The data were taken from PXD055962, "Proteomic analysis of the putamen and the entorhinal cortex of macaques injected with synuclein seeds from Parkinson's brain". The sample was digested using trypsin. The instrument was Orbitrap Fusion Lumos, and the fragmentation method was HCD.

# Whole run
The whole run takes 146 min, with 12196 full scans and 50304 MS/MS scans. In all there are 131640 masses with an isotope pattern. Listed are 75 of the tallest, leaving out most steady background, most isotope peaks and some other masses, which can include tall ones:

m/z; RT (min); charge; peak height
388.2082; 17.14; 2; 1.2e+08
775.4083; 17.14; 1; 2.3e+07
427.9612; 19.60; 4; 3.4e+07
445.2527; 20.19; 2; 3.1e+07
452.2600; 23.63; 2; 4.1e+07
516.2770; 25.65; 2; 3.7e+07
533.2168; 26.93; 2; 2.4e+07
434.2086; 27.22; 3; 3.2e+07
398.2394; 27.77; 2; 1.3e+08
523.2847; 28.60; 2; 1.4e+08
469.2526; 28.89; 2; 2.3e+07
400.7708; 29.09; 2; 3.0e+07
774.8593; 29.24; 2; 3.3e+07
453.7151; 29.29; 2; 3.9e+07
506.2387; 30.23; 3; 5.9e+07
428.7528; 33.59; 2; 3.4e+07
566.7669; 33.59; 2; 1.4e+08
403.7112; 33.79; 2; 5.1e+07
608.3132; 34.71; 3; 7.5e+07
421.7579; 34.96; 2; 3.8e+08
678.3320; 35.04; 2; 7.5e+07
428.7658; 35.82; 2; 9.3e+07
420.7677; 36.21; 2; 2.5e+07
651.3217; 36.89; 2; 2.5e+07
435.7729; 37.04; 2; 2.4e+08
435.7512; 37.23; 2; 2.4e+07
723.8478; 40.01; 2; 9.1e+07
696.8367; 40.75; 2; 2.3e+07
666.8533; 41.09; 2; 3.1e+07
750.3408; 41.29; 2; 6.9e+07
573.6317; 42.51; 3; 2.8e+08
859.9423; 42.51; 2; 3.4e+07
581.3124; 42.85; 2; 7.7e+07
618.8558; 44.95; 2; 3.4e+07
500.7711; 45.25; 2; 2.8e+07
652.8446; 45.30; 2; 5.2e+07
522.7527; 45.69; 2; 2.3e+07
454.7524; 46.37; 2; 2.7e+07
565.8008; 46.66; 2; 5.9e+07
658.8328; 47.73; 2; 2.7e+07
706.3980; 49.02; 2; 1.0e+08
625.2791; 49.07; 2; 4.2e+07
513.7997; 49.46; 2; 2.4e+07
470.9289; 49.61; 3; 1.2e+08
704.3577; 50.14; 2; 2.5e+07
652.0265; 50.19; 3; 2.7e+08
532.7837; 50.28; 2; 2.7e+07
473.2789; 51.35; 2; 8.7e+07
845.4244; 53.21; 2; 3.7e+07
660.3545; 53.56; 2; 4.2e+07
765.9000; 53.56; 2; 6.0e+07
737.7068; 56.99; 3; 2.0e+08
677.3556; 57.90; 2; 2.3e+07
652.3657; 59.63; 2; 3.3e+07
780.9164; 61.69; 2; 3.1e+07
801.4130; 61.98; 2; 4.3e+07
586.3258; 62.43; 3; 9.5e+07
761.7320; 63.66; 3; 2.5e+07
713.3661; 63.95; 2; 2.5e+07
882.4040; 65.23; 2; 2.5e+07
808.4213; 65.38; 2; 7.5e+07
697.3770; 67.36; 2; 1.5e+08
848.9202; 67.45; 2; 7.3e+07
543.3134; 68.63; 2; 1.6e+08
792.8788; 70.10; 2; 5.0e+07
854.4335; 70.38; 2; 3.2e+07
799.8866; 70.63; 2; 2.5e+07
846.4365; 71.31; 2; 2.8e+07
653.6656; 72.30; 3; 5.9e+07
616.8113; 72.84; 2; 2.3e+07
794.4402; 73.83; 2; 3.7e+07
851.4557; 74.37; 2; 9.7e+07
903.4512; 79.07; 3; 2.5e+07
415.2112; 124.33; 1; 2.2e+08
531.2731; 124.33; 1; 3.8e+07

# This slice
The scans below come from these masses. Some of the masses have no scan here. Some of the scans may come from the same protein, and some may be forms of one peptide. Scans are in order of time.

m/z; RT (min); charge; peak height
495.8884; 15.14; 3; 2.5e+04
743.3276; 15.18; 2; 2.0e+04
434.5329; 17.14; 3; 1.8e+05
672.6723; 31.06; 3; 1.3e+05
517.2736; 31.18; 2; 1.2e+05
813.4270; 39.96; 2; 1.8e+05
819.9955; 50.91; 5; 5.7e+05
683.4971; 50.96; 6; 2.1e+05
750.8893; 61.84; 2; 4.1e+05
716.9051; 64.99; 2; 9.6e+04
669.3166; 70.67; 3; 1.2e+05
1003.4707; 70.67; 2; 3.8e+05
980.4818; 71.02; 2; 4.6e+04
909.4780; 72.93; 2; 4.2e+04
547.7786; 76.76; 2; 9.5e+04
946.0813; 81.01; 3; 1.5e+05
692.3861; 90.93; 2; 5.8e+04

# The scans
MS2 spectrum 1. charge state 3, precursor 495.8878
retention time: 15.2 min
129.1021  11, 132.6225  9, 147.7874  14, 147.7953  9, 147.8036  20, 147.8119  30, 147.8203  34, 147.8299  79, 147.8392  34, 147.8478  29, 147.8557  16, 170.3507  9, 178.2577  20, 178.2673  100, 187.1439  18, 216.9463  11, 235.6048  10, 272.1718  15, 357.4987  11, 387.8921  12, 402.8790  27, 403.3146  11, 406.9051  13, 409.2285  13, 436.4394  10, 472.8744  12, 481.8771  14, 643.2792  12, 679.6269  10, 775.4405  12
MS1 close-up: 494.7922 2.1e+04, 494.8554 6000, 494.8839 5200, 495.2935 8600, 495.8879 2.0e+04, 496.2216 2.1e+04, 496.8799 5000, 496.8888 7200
Labelled peaks: {"272.1718": "y2", "409.2285": "y3", "643.2792": "b5"}
Peptide matches: {"NRDEQESAM[Oxidation]HPR": "good"}
Protein: Drebrin-like protein (DBNL, A0A2I3M4Z2, Papio anubis)

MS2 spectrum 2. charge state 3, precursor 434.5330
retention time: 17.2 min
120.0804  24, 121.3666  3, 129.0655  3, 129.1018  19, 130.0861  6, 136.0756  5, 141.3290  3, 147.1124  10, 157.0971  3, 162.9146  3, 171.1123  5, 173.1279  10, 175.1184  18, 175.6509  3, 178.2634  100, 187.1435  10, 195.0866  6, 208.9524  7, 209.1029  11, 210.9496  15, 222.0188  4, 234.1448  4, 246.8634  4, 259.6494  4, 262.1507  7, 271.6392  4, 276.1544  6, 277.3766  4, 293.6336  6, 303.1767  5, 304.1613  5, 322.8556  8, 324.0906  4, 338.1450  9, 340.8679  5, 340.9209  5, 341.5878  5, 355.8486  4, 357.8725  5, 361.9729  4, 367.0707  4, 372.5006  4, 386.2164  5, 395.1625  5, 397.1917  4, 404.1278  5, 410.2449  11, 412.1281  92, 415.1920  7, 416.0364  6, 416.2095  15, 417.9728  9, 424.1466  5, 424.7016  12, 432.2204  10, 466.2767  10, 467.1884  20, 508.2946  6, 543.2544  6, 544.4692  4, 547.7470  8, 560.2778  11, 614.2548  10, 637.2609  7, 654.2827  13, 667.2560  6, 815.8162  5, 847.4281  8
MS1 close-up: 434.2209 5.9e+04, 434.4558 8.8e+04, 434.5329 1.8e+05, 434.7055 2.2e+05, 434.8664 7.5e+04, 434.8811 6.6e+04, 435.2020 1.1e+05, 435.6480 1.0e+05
Labelled peaks: {"120.0804": "F immonium", "175.1184": "y1", "209.1029": "b2", "271.6392": "y4-H2O²⁺", "304.1613": "y2", "338.1450": "b3", "415.1920": "y3-NH3", "432.2204": "y3", "467.1884": "b4", "543.2544": "y4-NH3", "560.2778": "y4", "614.2548": "b5"}
Peptide matches: {"AHEEFQQQER": "firm"}
Protein: RAS protein activator like 1 (RASAL1, A0A096NEB0, Papio anubis)

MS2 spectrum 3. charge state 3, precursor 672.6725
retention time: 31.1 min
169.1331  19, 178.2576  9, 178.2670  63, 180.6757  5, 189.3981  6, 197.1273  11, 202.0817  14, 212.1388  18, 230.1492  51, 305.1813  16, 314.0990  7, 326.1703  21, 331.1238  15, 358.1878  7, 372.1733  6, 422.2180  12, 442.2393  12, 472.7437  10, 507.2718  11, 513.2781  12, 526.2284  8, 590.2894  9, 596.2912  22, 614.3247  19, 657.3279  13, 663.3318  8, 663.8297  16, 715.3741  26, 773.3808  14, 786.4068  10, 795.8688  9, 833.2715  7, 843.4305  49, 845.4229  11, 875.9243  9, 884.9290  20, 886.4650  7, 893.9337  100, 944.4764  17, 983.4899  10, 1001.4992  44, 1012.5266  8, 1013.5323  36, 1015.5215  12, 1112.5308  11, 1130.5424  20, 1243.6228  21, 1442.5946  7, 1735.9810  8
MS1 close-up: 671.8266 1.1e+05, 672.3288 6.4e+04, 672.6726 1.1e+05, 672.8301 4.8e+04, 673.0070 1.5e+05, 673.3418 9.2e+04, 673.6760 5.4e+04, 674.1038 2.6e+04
Labelled peaks: {"169.1331": "int(PV-CO)", "197.1273": "int(PV)", "212.1388": "b2-H2O", "230.1492": "b2", "305.1813": "y3", "326.1703": "int(PVE)", "358.1878": "y7²⁺", "422.2180": "y9²⁺", "442.2393": "y4", "472.7437": "y10²⁺", "513.2781": "y5", "596.2912": "y18³⁺", "614.3247": "y6", "657.3279": "int(PVESML)", "715.3741": "y7", "773.3808": "b7", "786.4068": "y8", "795.8688": "y16²⁺", "843.4305": "y9", "875.9243": "b18-H2O²⁺", "884.9290": "b18²⁺", "886.4650": "b8", "893.9337": "y18²⁺", "944.4764": "y10", "983.4899": "y11-H2O", "1001.4992": "y11", "1015.5215": "b9", "1112.5308": "y12-H2O", "1130.5424": "y12", "1243.6228": "y13"}
Peptide matches: {"TKPVESMLEGTGATTAHGTK": "firm"}
Protein: Solute carrier family 7 member 14 (SLC7A14, A0A096N7Z7, Papio anubis)

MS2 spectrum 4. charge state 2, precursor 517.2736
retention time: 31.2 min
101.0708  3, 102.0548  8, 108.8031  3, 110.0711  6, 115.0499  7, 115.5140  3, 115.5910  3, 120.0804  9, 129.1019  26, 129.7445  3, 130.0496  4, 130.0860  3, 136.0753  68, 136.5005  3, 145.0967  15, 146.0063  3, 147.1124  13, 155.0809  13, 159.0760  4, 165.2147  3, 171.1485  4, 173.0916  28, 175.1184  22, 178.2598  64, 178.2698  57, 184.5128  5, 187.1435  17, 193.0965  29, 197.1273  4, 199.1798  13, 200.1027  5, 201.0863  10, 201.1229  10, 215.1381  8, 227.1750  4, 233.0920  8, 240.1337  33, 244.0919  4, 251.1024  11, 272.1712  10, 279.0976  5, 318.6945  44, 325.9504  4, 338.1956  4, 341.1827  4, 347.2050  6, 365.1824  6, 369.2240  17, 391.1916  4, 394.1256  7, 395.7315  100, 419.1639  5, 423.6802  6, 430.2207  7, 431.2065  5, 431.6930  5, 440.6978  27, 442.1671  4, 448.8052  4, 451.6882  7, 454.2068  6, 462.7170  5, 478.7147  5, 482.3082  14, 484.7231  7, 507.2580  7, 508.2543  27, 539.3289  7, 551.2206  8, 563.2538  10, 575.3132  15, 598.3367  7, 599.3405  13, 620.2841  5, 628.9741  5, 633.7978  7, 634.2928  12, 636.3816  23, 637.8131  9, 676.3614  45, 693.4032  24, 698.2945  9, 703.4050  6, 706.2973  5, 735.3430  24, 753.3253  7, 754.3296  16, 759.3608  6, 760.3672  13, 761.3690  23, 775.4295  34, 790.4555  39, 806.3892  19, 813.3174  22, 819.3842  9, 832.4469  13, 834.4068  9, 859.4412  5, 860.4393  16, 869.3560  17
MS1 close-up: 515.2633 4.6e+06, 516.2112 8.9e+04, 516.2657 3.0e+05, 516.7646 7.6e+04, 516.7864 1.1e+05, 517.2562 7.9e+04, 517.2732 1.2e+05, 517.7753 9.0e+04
Labelled peaks: {"102.0548": "E immonium", "115.0499": "b2", "175.1184": "y1", "244.0919": "b3", "272.1712": "y2", "318.6945": "y6²⁺", "347.2050": "y7²⁺", "395.7315": "y8²⁺", "482.3082": "y4", "539.3289": "y5", "636.3816": "y6", "693.4032": "y7", "790.4555": "y8"}
Peptide matches: {"GGEPGPGPLPR": "firm"}
Protein: DM1 locus, WD repeat containing (DMWD, A0A0A0MVK8, Papio anubis)

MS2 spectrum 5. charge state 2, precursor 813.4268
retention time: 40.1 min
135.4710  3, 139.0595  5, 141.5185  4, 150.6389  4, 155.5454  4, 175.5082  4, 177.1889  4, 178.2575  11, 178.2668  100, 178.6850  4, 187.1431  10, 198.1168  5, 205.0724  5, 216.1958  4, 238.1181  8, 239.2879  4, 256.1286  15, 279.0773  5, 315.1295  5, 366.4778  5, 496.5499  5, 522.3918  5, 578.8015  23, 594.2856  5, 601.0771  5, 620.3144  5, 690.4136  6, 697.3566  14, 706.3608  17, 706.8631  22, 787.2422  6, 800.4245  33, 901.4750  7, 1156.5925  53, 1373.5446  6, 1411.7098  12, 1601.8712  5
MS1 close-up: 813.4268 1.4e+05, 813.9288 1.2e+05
Labelled peaks: {"187.1431": "a2", "238.1181": "int(PGT-H2O)", "256.1286": "int(PGT)", "578.8015": "y12²⁺", "620.3144": "y13-H2O²⁺", "697.3566": "y15-H2O²⁺", "706.3608": "y15²⁺", "706.8631": "y15²⁺+i", "800.4245": "y8", "901.4750": "y9", "1156.5925": "y12", "1411.7098": "y15"}
Peptide matches: {"TLPGTPGTTPPVASSSR": "good"}
Protein: DM1 locus, WD repeat containing (DMWD, A0A0A0MVK8, Papio anubis)

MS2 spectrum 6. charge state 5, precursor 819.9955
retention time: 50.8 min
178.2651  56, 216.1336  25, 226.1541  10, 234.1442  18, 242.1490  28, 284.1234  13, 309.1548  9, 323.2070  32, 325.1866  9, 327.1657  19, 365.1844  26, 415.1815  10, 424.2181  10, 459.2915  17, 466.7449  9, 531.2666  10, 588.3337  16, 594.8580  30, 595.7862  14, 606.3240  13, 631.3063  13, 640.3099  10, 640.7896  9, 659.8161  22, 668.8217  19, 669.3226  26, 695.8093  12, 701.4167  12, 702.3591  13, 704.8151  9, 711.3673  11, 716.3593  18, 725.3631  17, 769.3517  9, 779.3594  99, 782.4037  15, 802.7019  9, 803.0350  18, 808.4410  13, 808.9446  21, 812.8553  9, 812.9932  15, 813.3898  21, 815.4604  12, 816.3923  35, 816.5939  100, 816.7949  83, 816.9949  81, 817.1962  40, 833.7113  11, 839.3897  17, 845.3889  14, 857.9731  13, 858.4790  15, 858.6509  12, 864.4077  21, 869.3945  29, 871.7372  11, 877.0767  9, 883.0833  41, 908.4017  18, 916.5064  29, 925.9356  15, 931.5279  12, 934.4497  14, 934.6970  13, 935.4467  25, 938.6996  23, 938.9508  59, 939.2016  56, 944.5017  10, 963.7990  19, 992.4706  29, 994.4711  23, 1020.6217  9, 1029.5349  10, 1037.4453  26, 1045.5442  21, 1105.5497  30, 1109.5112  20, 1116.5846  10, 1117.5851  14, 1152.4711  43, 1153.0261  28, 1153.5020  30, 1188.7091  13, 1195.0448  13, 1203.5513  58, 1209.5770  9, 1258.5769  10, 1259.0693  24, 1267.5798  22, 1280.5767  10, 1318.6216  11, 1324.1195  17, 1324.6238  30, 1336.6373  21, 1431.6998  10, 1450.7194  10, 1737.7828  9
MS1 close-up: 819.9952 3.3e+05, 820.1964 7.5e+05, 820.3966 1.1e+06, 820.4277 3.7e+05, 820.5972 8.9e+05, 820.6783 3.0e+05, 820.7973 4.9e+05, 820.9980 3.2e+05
Labelled peaks: {"216.1336": "y2-H2O", "226.1541": "int(KP)", "234.1442": "y2", "242.1490": "int(IQ)", "284.1234": "int(PAD)", "323.2070": "int(KPP)", "325.1866": "b6-H2O²⁺", "327.1657": "b3-H2O", "365.1844": "y3", "415.1815": "int(PTTD)", "424.2181": "b4-H2O", "466.7449": "b9-H2O²⁺", "531.2666": "b10-H2O²⁺", "595.7862": "b11-H2O²⁺", "606.3240": "int(PPKPAD)", "631.3063": "b12-H2O²⁺", "640.3099": "b12²⁺", "640.7896": "y11²⁺", "659.8161": "b13-H2O²⁺", "668.8217": "b13²⁺", "669.3226": "b13²⁺+i", "695.8093": "y12-H2O²⁺", "704.8151": "y12²⁺", "716.3593": "b14-H2O²⁺", "725.3631": "b14²⁺", "779.3594": "y7", "802.7019": "y21³⁺", "803.0350": "y21³⁺+i", "812.8553": "y14²⁺", "816.3923": "parent-H2O⁵⁺", "816.5939": "parent-NH3⁵⁺", "816.7949": "parent-NH3⁵⁺+i", "816.9949": "parent-NH3⁵⁺+2i", "817.1962": "parent-NH3⁵⁺+3i", "845.3889": "y22³⁺", "869.3945": "y15²⁺", "883.0833": "y23³⁺", "908.4017": "y8", "925.9356": "y16²⁺", "994.4711": "y17²⁺", "1037.4453": "y9", "1109.5112": "y19²⁺", "1152.4711": "y10", "1153.0261": "y20²⁺", "1195.0448": "y21-NH3²⁺", "1203.5513": "y21²⁺", "1258.5769": "y22-H2O²⁺", "1259.0693": "y22-NH3²⁺", "1267.5798": "y22²⁺", "1280.5767": "y11", "1318.6216": "b13-H2O", "1324.1195": "y23²⁺", "1324.6238": "y23²⁺+i", "1336.6373": "b13", "1431.6998": "b14-H2O", "1737.7828": "y15"}
Peptide matches: {"ESKPPKPADEEAGIIQTSTEHILSEQKDEEPTTDMSK": "fair"}

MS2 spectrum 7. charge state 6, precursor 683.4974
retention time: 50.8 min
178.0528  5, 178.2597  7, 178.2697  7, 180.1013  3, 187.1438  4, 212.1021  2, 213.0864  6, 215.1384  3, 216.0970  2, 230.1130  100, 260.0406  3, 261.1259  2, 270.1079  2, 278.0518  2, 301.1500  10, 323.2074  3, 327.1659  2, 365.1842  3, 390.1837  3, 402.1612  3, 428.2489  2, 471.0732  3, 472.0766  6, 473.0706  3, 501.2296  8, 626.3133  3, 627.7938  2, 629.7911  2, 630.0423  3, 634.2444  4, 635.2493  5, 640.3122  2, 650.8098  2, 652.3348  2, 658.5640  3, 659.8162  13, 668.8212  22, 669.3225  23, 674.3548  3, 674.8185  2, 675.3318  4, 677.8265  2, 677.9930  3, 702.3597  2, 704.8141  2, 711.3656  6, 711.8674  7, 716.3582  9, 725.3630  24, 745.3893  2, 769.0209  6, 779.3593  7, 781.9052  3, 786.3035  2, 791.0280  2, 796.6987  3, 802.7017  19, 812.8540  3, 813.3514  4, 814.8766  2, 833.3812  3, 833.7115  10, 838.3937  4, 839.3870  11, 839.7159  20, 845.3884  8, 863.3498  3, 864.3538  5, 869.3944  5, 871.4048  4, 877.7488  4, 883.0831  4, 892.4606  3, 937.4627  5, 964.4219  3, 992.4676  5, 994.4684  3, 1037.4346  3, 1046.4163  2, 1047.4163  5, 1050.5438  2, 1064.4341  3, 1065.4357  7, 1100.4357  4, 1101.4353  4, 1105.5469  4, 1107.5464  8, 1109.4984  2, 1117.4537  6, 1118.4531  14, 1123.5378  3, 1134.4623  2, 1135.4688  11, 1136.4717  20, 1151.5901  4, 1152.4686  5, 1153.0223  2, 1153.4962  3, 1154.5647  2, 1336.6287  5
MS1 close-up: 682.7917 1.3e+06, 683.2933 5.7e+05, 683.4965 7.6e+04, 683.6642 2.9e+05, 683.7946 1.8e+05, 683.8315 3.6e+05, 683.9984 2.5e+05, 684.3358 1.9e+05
Labelled peaks: {"323.2074": "int(KPP)", "327.1659": "b3-H2O", "365.1842": "y3", "390.1837": "y7²⁺", "501.2296": "int(EQKD)", "640.3122": "b12²⁺", "659.8162": "b13-H2O²⁺", "668.8212": "b13²⁺", "669.3225": "b13²⁺+i", "704.8141": "y12²⁺", "716.3582": "b14-H2O²⁺", "725.3630": "b14²⁺", "769.0209": "y20³⁺", "779.3593": "y7", "781.9052": "b15²⁺", "802.7017": "y21³⁺", "812.8540": "y14²⁺", "813.3514": "y14²⁺+i", "845.3884": "y22³⁺", "869.3944": "y15²⁺", "883.0831": "y23³⁺", "994.4684": "y17²⁺", "1037.4346": "y9", "1123.5378": "b21²⁺", "1134.4623": "y10-H2O", "1152.4686": "y10", "1153.0223": "y20²⁺", "1336.6287": "b13"}
Peptide matches: {"ESKPPKPADEEAGIIQTSTEHILSEQKDEEPTTDMSK": "tentative"}

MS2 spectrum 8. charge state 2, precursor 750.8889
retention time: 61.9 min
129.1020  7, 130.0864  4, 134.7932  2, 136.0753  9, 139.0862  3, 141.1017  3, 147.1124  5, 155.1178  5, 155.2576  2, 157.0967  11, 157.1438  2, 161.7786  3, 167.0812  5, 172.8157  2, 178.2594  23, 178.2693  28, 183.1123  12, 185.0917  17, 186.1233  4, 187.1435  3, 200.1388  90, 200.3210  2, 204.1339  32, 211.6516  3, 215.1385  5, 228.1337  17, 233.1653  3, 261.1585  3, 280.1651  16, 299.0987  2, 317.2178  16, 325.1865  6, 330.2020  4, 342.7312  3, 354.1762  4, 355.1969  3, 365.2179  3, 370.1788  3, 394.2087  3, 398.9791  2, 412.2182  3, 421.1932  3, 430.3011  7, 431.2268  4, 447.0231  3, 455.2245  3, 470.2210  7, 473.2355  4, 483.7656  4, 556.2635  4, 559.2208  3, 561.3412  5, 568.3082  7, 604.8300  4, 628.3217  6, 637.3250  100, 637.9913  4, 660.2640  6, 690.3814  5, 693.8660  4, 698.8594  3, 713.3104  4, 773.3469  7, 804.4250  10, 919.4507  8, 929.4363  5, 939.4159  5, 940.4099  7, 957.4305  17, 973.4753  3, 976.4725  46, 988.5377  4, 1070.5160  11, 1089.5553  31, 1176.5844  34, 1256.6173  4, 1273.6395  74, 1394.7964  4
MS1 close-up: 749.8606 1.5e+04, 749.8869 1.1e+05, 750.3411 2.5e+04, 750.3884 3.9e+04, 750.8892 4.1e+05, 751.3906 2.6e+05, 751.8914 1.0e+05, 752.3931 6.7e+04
Labelled peaks: {"129.1020": "y1-H2O", "130.0864": "y1-NH3", "147.1124": "y1", "157.0967": "int(PS-CO)", "167.0812": "int(PS-H2O)", "185.0917": "int(PS)", "186.1233": "y2-H2O", "200.1388": "a2", "204.1339": "y2", "228.1337": "b2", "317.2178": "y3", "325.1865": "b3", "355.1969": "int(PSLG)", "394.2087": "b4-H2O", "412.2182": "b4", "430.3011": "y4", "470.2210": "int(PSLGD)", "561.3412": "y5", "628.3217": "y12-H2O²⁺", "637.3250": "y12²⁺", "690.3814": "y6", "693.8660": "y13²⁺", "804.4250": "y7", "919.4507": "y8", "976.4725": "y9", "1089.5553": "y10", "1176.5844": "y11", "1256.6173": "y12-NH3", "1273.6395": "y12"}
Peptide matches: {"NLPSLGDNEMLIGK": "firm"}
Protein: Solute carrier family 7 member 14 (SLC7A14, A0A096N7Z7, Papio anubis)

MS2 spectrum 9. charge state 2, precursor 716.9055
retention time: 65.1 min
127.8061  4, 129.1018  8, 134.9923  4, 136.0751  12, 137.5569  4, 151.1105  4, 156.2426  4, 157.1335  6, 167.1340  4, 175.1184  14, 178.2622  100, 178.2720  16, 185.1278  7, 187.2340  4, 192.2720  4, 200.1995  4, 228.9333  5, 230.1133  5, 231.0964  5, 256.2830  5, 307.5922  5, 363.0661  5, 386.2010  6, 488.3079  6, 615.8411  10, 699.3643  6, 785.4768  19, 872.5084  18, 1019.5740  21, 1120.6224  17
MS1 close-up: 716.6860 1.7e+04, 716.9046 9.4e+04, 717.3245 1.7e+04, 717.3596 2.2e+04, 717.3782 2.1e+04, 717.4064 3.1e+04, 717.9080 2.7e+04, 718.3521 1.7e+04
Labelled peaks: {"129.1018": "y1-H2O", "157.1335": "a2", "185.1278": "b2", "488.3079": "y4", "615.8411": "y11-H2O²⁺", "785.4768": "y7", "872.5084": "y8", "1019.5740": "y9", "1120.6224": "y10"}
Peptide matches: {"LAQTFSPSIDILK": "firm"}
Protein: Threonine synthase like 1 (THNSL1, A0A096N5J2, Papio anubis)

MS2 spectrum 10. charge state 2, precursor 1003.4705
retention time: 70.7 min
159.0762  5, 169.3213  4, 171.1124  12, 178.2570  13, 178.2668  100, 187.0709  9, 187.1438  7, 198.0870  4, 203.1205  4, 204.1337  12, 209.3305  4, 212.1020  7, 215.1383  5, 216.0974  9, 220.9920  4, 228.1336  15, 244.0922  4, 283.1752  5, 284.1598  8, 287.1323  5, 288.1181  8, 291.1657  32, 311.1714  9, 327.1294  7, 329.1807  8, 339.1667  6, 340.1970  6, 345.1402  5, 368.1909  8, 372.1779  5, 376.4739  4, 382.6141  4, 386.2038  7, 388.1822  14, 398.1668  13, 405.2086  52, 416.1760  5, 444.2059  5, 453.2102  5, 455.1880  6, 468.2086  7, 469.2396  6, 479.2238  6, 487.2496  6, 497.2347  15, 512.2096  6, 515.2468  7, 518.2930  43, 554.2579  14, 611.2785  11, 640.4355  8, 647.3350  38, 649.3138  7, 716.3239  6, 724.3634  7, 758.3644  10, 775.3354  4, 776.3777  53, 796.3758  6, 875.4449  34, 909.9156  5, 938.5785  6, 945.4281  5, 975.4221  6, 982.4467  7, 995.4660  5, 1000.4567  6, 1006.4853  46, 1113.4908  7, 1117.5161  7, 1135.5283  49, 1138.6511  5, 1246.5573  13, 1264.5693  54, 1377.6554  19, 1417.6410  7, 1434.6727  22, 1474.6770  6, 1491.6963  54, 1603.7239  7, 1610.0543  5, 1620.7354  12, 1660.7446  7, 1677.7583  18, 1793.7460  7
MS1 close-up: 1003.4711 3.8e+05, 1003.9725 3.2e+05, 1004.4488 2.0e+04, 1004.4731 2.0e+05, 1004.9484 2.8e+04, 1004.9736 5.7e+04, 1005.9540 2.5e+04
Labelled peaks: {"159.0762": "int(GT)", "171.1124": "b2", "187.0709": "int(GE)", "198.0870": "int(GTG-H2O)", "204.1337": "y2", "216.0974": "int(GTG)", "228.1336": "b3", "244.0922": "int(GEG)", "287.1323": "int(AGTG)", "288.1181": "int(TGE)", "291.1657": "y3", "311.1714": "b4-H2O", "329.1807": "b4", "345.1402": "int(GTGE)", "368.1909": "b5-H2O", "372.1779": "int(LEE)", "386.2038": "b5", "388.1822": "y4-NH3", "405.2086": "y4", "444.2059": "int(ELNS)", "487.2496": "a6", "497.2347": "b6-H2O", "515.2468": "b6", "518.2930": "y5", "554.2579": "b7-H2O", "611.2785": "b8-H2O", "647.3350": "y6", "724.3634": "b9-H2O", "758.3644": "y7-H2O", "776.3777": "y7", "875.4449": "y8", "945.4281": "y19-NH3²⁺", "982.4467": "b11-H2O", "1000.4567": "b11", "1006.4853": "y9", "1113.4908": "b12-H2O", "1117.5161": "y10-H2O", "1135.5283": "y10", "1246.5573": "y11-H2O", "1264.5693": "y11", "1377.6554": "y12", "1417.6410": "y13-NH3", "1434.6727": "y13", "1474.6770": "y14-NH3", "1491.6963": "y14", "1603.7239": "y15-NH3", "1620.7354": "y15", "1660.7446": "y16-NH3", "1677.7583": "y16"}
Peptide matches: {"VAGTGEGGLEEMVEELNSGK": "firm"}
Protein: Drebrin-like protein (DBNL, A0A2I3M4Z2, Papio anubis)

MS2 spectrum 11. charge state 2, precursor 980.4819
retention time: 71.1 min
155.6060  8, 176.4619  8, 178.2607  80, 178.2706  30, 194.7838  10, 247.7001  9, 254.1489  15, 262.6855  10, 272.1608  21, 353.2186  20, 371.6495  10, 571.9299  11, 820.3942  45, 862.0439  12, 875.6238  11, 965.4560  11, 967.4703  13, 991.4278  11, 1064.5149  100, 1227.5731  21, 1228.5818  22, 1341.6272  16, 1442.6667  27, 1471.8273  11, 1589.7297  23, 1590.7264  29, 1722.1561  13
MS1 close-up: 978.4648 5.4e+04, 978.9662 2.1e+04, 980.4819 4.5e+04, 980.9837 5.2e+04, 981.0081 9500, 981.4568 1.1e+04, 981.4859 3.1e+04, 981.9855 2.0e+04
Labelled peaks: {"254.1489": "b3-H2O", "272.1608": "b3", "353.2186": "b4-H2O", "820.3942": "y7", "967.4703": "y8", "1064.5149": "y9", "1227.5731": "y10", "1228.5818": "y10+i", "1341.6272": "y11", "1442.6667": "y12", "1589.7297": "y13", "1590.7264": "y13+i"}
Peptide matches: {"AVTVFTNYPFPGETFNR": "firm"}
Protein: Glycogen debranching enzyme (AGL, A0A2I3M4U8, Papio anubis)

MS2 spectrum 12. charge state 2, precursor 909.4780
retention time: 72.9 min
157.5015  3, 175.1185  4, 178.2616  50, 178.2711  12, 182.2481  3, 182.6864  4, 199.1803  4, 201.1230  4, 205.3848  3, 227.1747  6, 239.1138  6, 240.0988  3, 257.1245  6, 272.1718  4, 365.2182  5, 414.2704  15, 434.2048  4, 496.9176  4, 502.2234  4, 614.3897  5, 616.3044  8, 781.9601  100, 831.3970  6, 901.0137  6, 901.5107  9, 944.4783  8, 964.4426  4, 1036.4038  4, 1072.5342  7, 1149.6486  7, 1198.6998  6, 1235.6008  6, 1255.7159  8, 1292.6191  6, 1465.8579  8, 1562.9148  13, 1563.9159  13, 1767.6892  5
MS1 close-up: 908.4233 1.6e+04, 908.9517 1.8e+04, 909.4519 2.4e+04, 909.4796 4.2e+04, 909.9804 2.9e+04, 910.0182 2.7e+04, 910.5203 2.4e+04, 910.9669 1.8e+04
Labelled peaks: {"175.1185": "y1", "199.1803": "a2", "227.1747": "b2", "502.2234": "y5-NH3", "616.3044": "y6", "831.3970": "y8", "944.4783": "y9", "1072.5342": "y10", "1235.6008": "y11", "1292.6191": "y12"}
Peptide matches: {"LLLWGYQLSQPDAASR": "firm"}
Protein: Zinc finger and SCAN domain containing 18 (ZSCAN18, A0A0A0MUJ9, Papio anubis)
Probable second peptide in the scan: QQPPLGPSSSLLSLPGLK (2+, m/z 910.02): b2 257.1245, y4 414.2704, y6 614.3897, y12 1198.6998, y13 1255.7159, y15 1465.8579, y16 1562.9148

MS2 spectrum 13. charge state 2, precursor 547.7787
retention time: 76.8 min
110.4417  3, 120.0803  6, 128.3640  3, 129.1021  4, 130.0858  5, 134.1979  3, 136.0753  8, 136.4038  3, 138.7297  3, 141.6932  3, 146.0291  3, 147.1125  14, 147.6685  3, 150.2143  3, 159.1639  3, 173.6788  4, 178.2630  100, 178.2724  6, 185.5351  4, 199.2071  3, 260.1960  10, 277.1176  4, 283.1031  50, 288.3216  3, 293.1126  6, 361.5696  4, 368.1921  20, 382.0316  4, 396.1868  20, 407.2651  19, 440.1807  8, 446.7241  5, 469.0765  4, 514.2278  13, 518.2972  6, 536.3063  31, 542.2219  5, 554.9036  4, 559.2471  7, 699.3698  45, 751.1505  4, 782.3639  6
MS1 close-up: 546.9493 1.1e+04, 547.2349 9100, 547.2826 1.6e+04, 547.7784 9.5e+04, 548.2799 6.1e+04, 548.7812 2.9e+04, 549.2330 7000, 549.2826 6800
Labelled peaks: {"120.0803": "F immonium", "129.1021": "y1-H2O", "130.0858": "y1-NH3", "136.0753": "Y immonium", "147.1125": "y1", "260.1960": "y2", "277.1176": "int(EF)", "283.1031": "b3", "293.1126": "int(YE)", "368.1921": "a4", "396.1868": "b4", "407.2651": "y3", "440.1807": "int(YEF)", "518.2972": "y4-H2O", "536.3063": "y4", "542.2219": "b5-NH3", "559.2471": "b5", "699.3698": "y5"}
Peptide matches: {"[Gln->pyro-Glu]-QGNLYEFLK": "firm"}
Protein: 5'-nucleotidase domain containing 3 (NT5DC3, A0A096MU00, Papio anubis)

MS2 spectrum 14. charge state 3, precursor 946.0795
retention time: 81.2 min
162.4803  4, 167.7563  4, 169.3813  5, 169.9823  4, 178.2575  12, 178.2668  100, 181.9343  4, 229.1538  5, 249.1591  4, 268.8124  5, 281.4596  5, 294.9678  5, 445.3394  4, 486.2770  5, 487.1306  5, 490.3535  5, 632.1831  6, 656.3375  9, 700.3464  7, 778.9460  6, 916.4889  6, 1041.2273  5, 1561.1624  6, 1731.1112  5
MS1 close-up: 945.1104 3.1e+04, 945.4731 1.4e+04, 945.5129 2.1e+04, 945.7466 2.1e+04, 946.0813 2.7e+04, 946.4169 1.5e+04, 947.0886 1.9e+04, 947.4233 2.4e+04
Labelled peaks: -
Peptide matches: none found

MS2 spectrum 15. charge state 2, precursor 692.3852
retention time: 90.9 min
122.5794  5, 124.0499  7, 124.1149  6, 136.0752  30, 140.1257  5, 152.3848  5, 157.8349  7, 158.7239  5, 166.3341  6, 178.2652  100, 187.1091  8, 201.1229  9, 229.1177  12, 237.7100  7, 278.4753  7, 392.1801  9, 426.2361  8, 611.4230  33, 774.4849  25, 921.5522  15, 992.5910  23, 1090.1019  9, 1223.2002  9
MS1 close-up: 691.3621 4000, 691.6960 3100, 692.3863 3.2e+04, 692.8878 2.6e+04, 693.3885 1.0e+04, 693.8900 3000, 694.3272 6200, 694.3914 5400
Labelled peaks: {"136.0752": "Y immonium", "201.1229": "a2", "229.1177": "b2", "392.1801": "b3", "611.4230": "y5", "774.4849": "y6", "921.5522": "y7", "992.5910": "y8"}
Peptide matches: {"DLYAFYPLLIR": "firm"}
Protein: Ryanodine receptor 2 (RYR2, A0A2I3MCG7, Papio anubis)

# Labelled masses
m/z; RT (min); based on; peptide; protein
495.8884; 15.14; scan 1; NRDEQESAM[Oxidation]HPR; DBNL
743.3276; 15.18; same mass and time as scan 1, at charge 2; NRDEQESAM[Oxidation]HPR; DBNL
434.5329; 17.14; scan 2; AHEEFQQQER; RASAL1
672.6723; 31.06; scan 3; TKPVESMLEGTGATTAHGTK; SLC7A14
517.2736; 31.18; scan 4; GGEPGPGPLPR; DMWD
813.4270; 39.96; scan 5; TLPGTPGTTPPVASSSR; DMWD
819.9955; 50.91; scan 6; ESKPPKPADEEAGIIQTSTEHILSEQKDEEPTTDMSK (uncertain); -
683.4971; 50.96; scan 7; ESKPPKPADEEAGIIQTSTEHILSEQKDEEPTTDMSK (only a guess); -
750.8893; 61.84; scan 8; NLPSLGDNEMLIGK; SLC7A14
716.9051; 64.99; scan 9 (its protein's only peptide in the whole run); LAQTFSPSIDILK; THNSL1 (rests on one peptide)
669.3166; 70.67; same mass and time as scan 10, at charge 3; VAGTGEGGLEEMVEELNSGK; DBNL
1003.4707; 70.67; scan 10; VAGTGEGGLEEMVEELNSGK; DBNL
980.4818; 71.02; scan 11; AVTVFTNYPFPGETFNR; AGL
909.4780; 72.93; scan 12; LLLWGYQLSQPDAASR; ZSCAN18
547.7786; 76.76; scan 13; [Gln->pyro-Glu]-QGNLYEFLK; NT5DC3
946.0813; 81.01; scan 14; unknown; -
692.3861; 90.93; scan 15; DLYAFYPLLIR; RYR2

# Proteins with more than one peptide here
- Scans 1 and 10: 2 peptides of Drebrin-like protein (DBNL, A0A2I3M4Z2, Papio anubis). These scans cover residues 42-61 and 248-259 of its 431 residues.
- Scans 3 and 8: 2 peptides of Solute carrier family 7 member 14 (SLC7A14, A0A096N7Z7, Papio anubis). These scans cover residues 29-48 and 485-498 of its 771 residues.
- Scans 4 and 5: 2 peptides of DM1 locus, WD repeat containing (DMWD, A0A0A0MVK8, Papio anubis). These scans cover residues 461-488 of its 673 residues.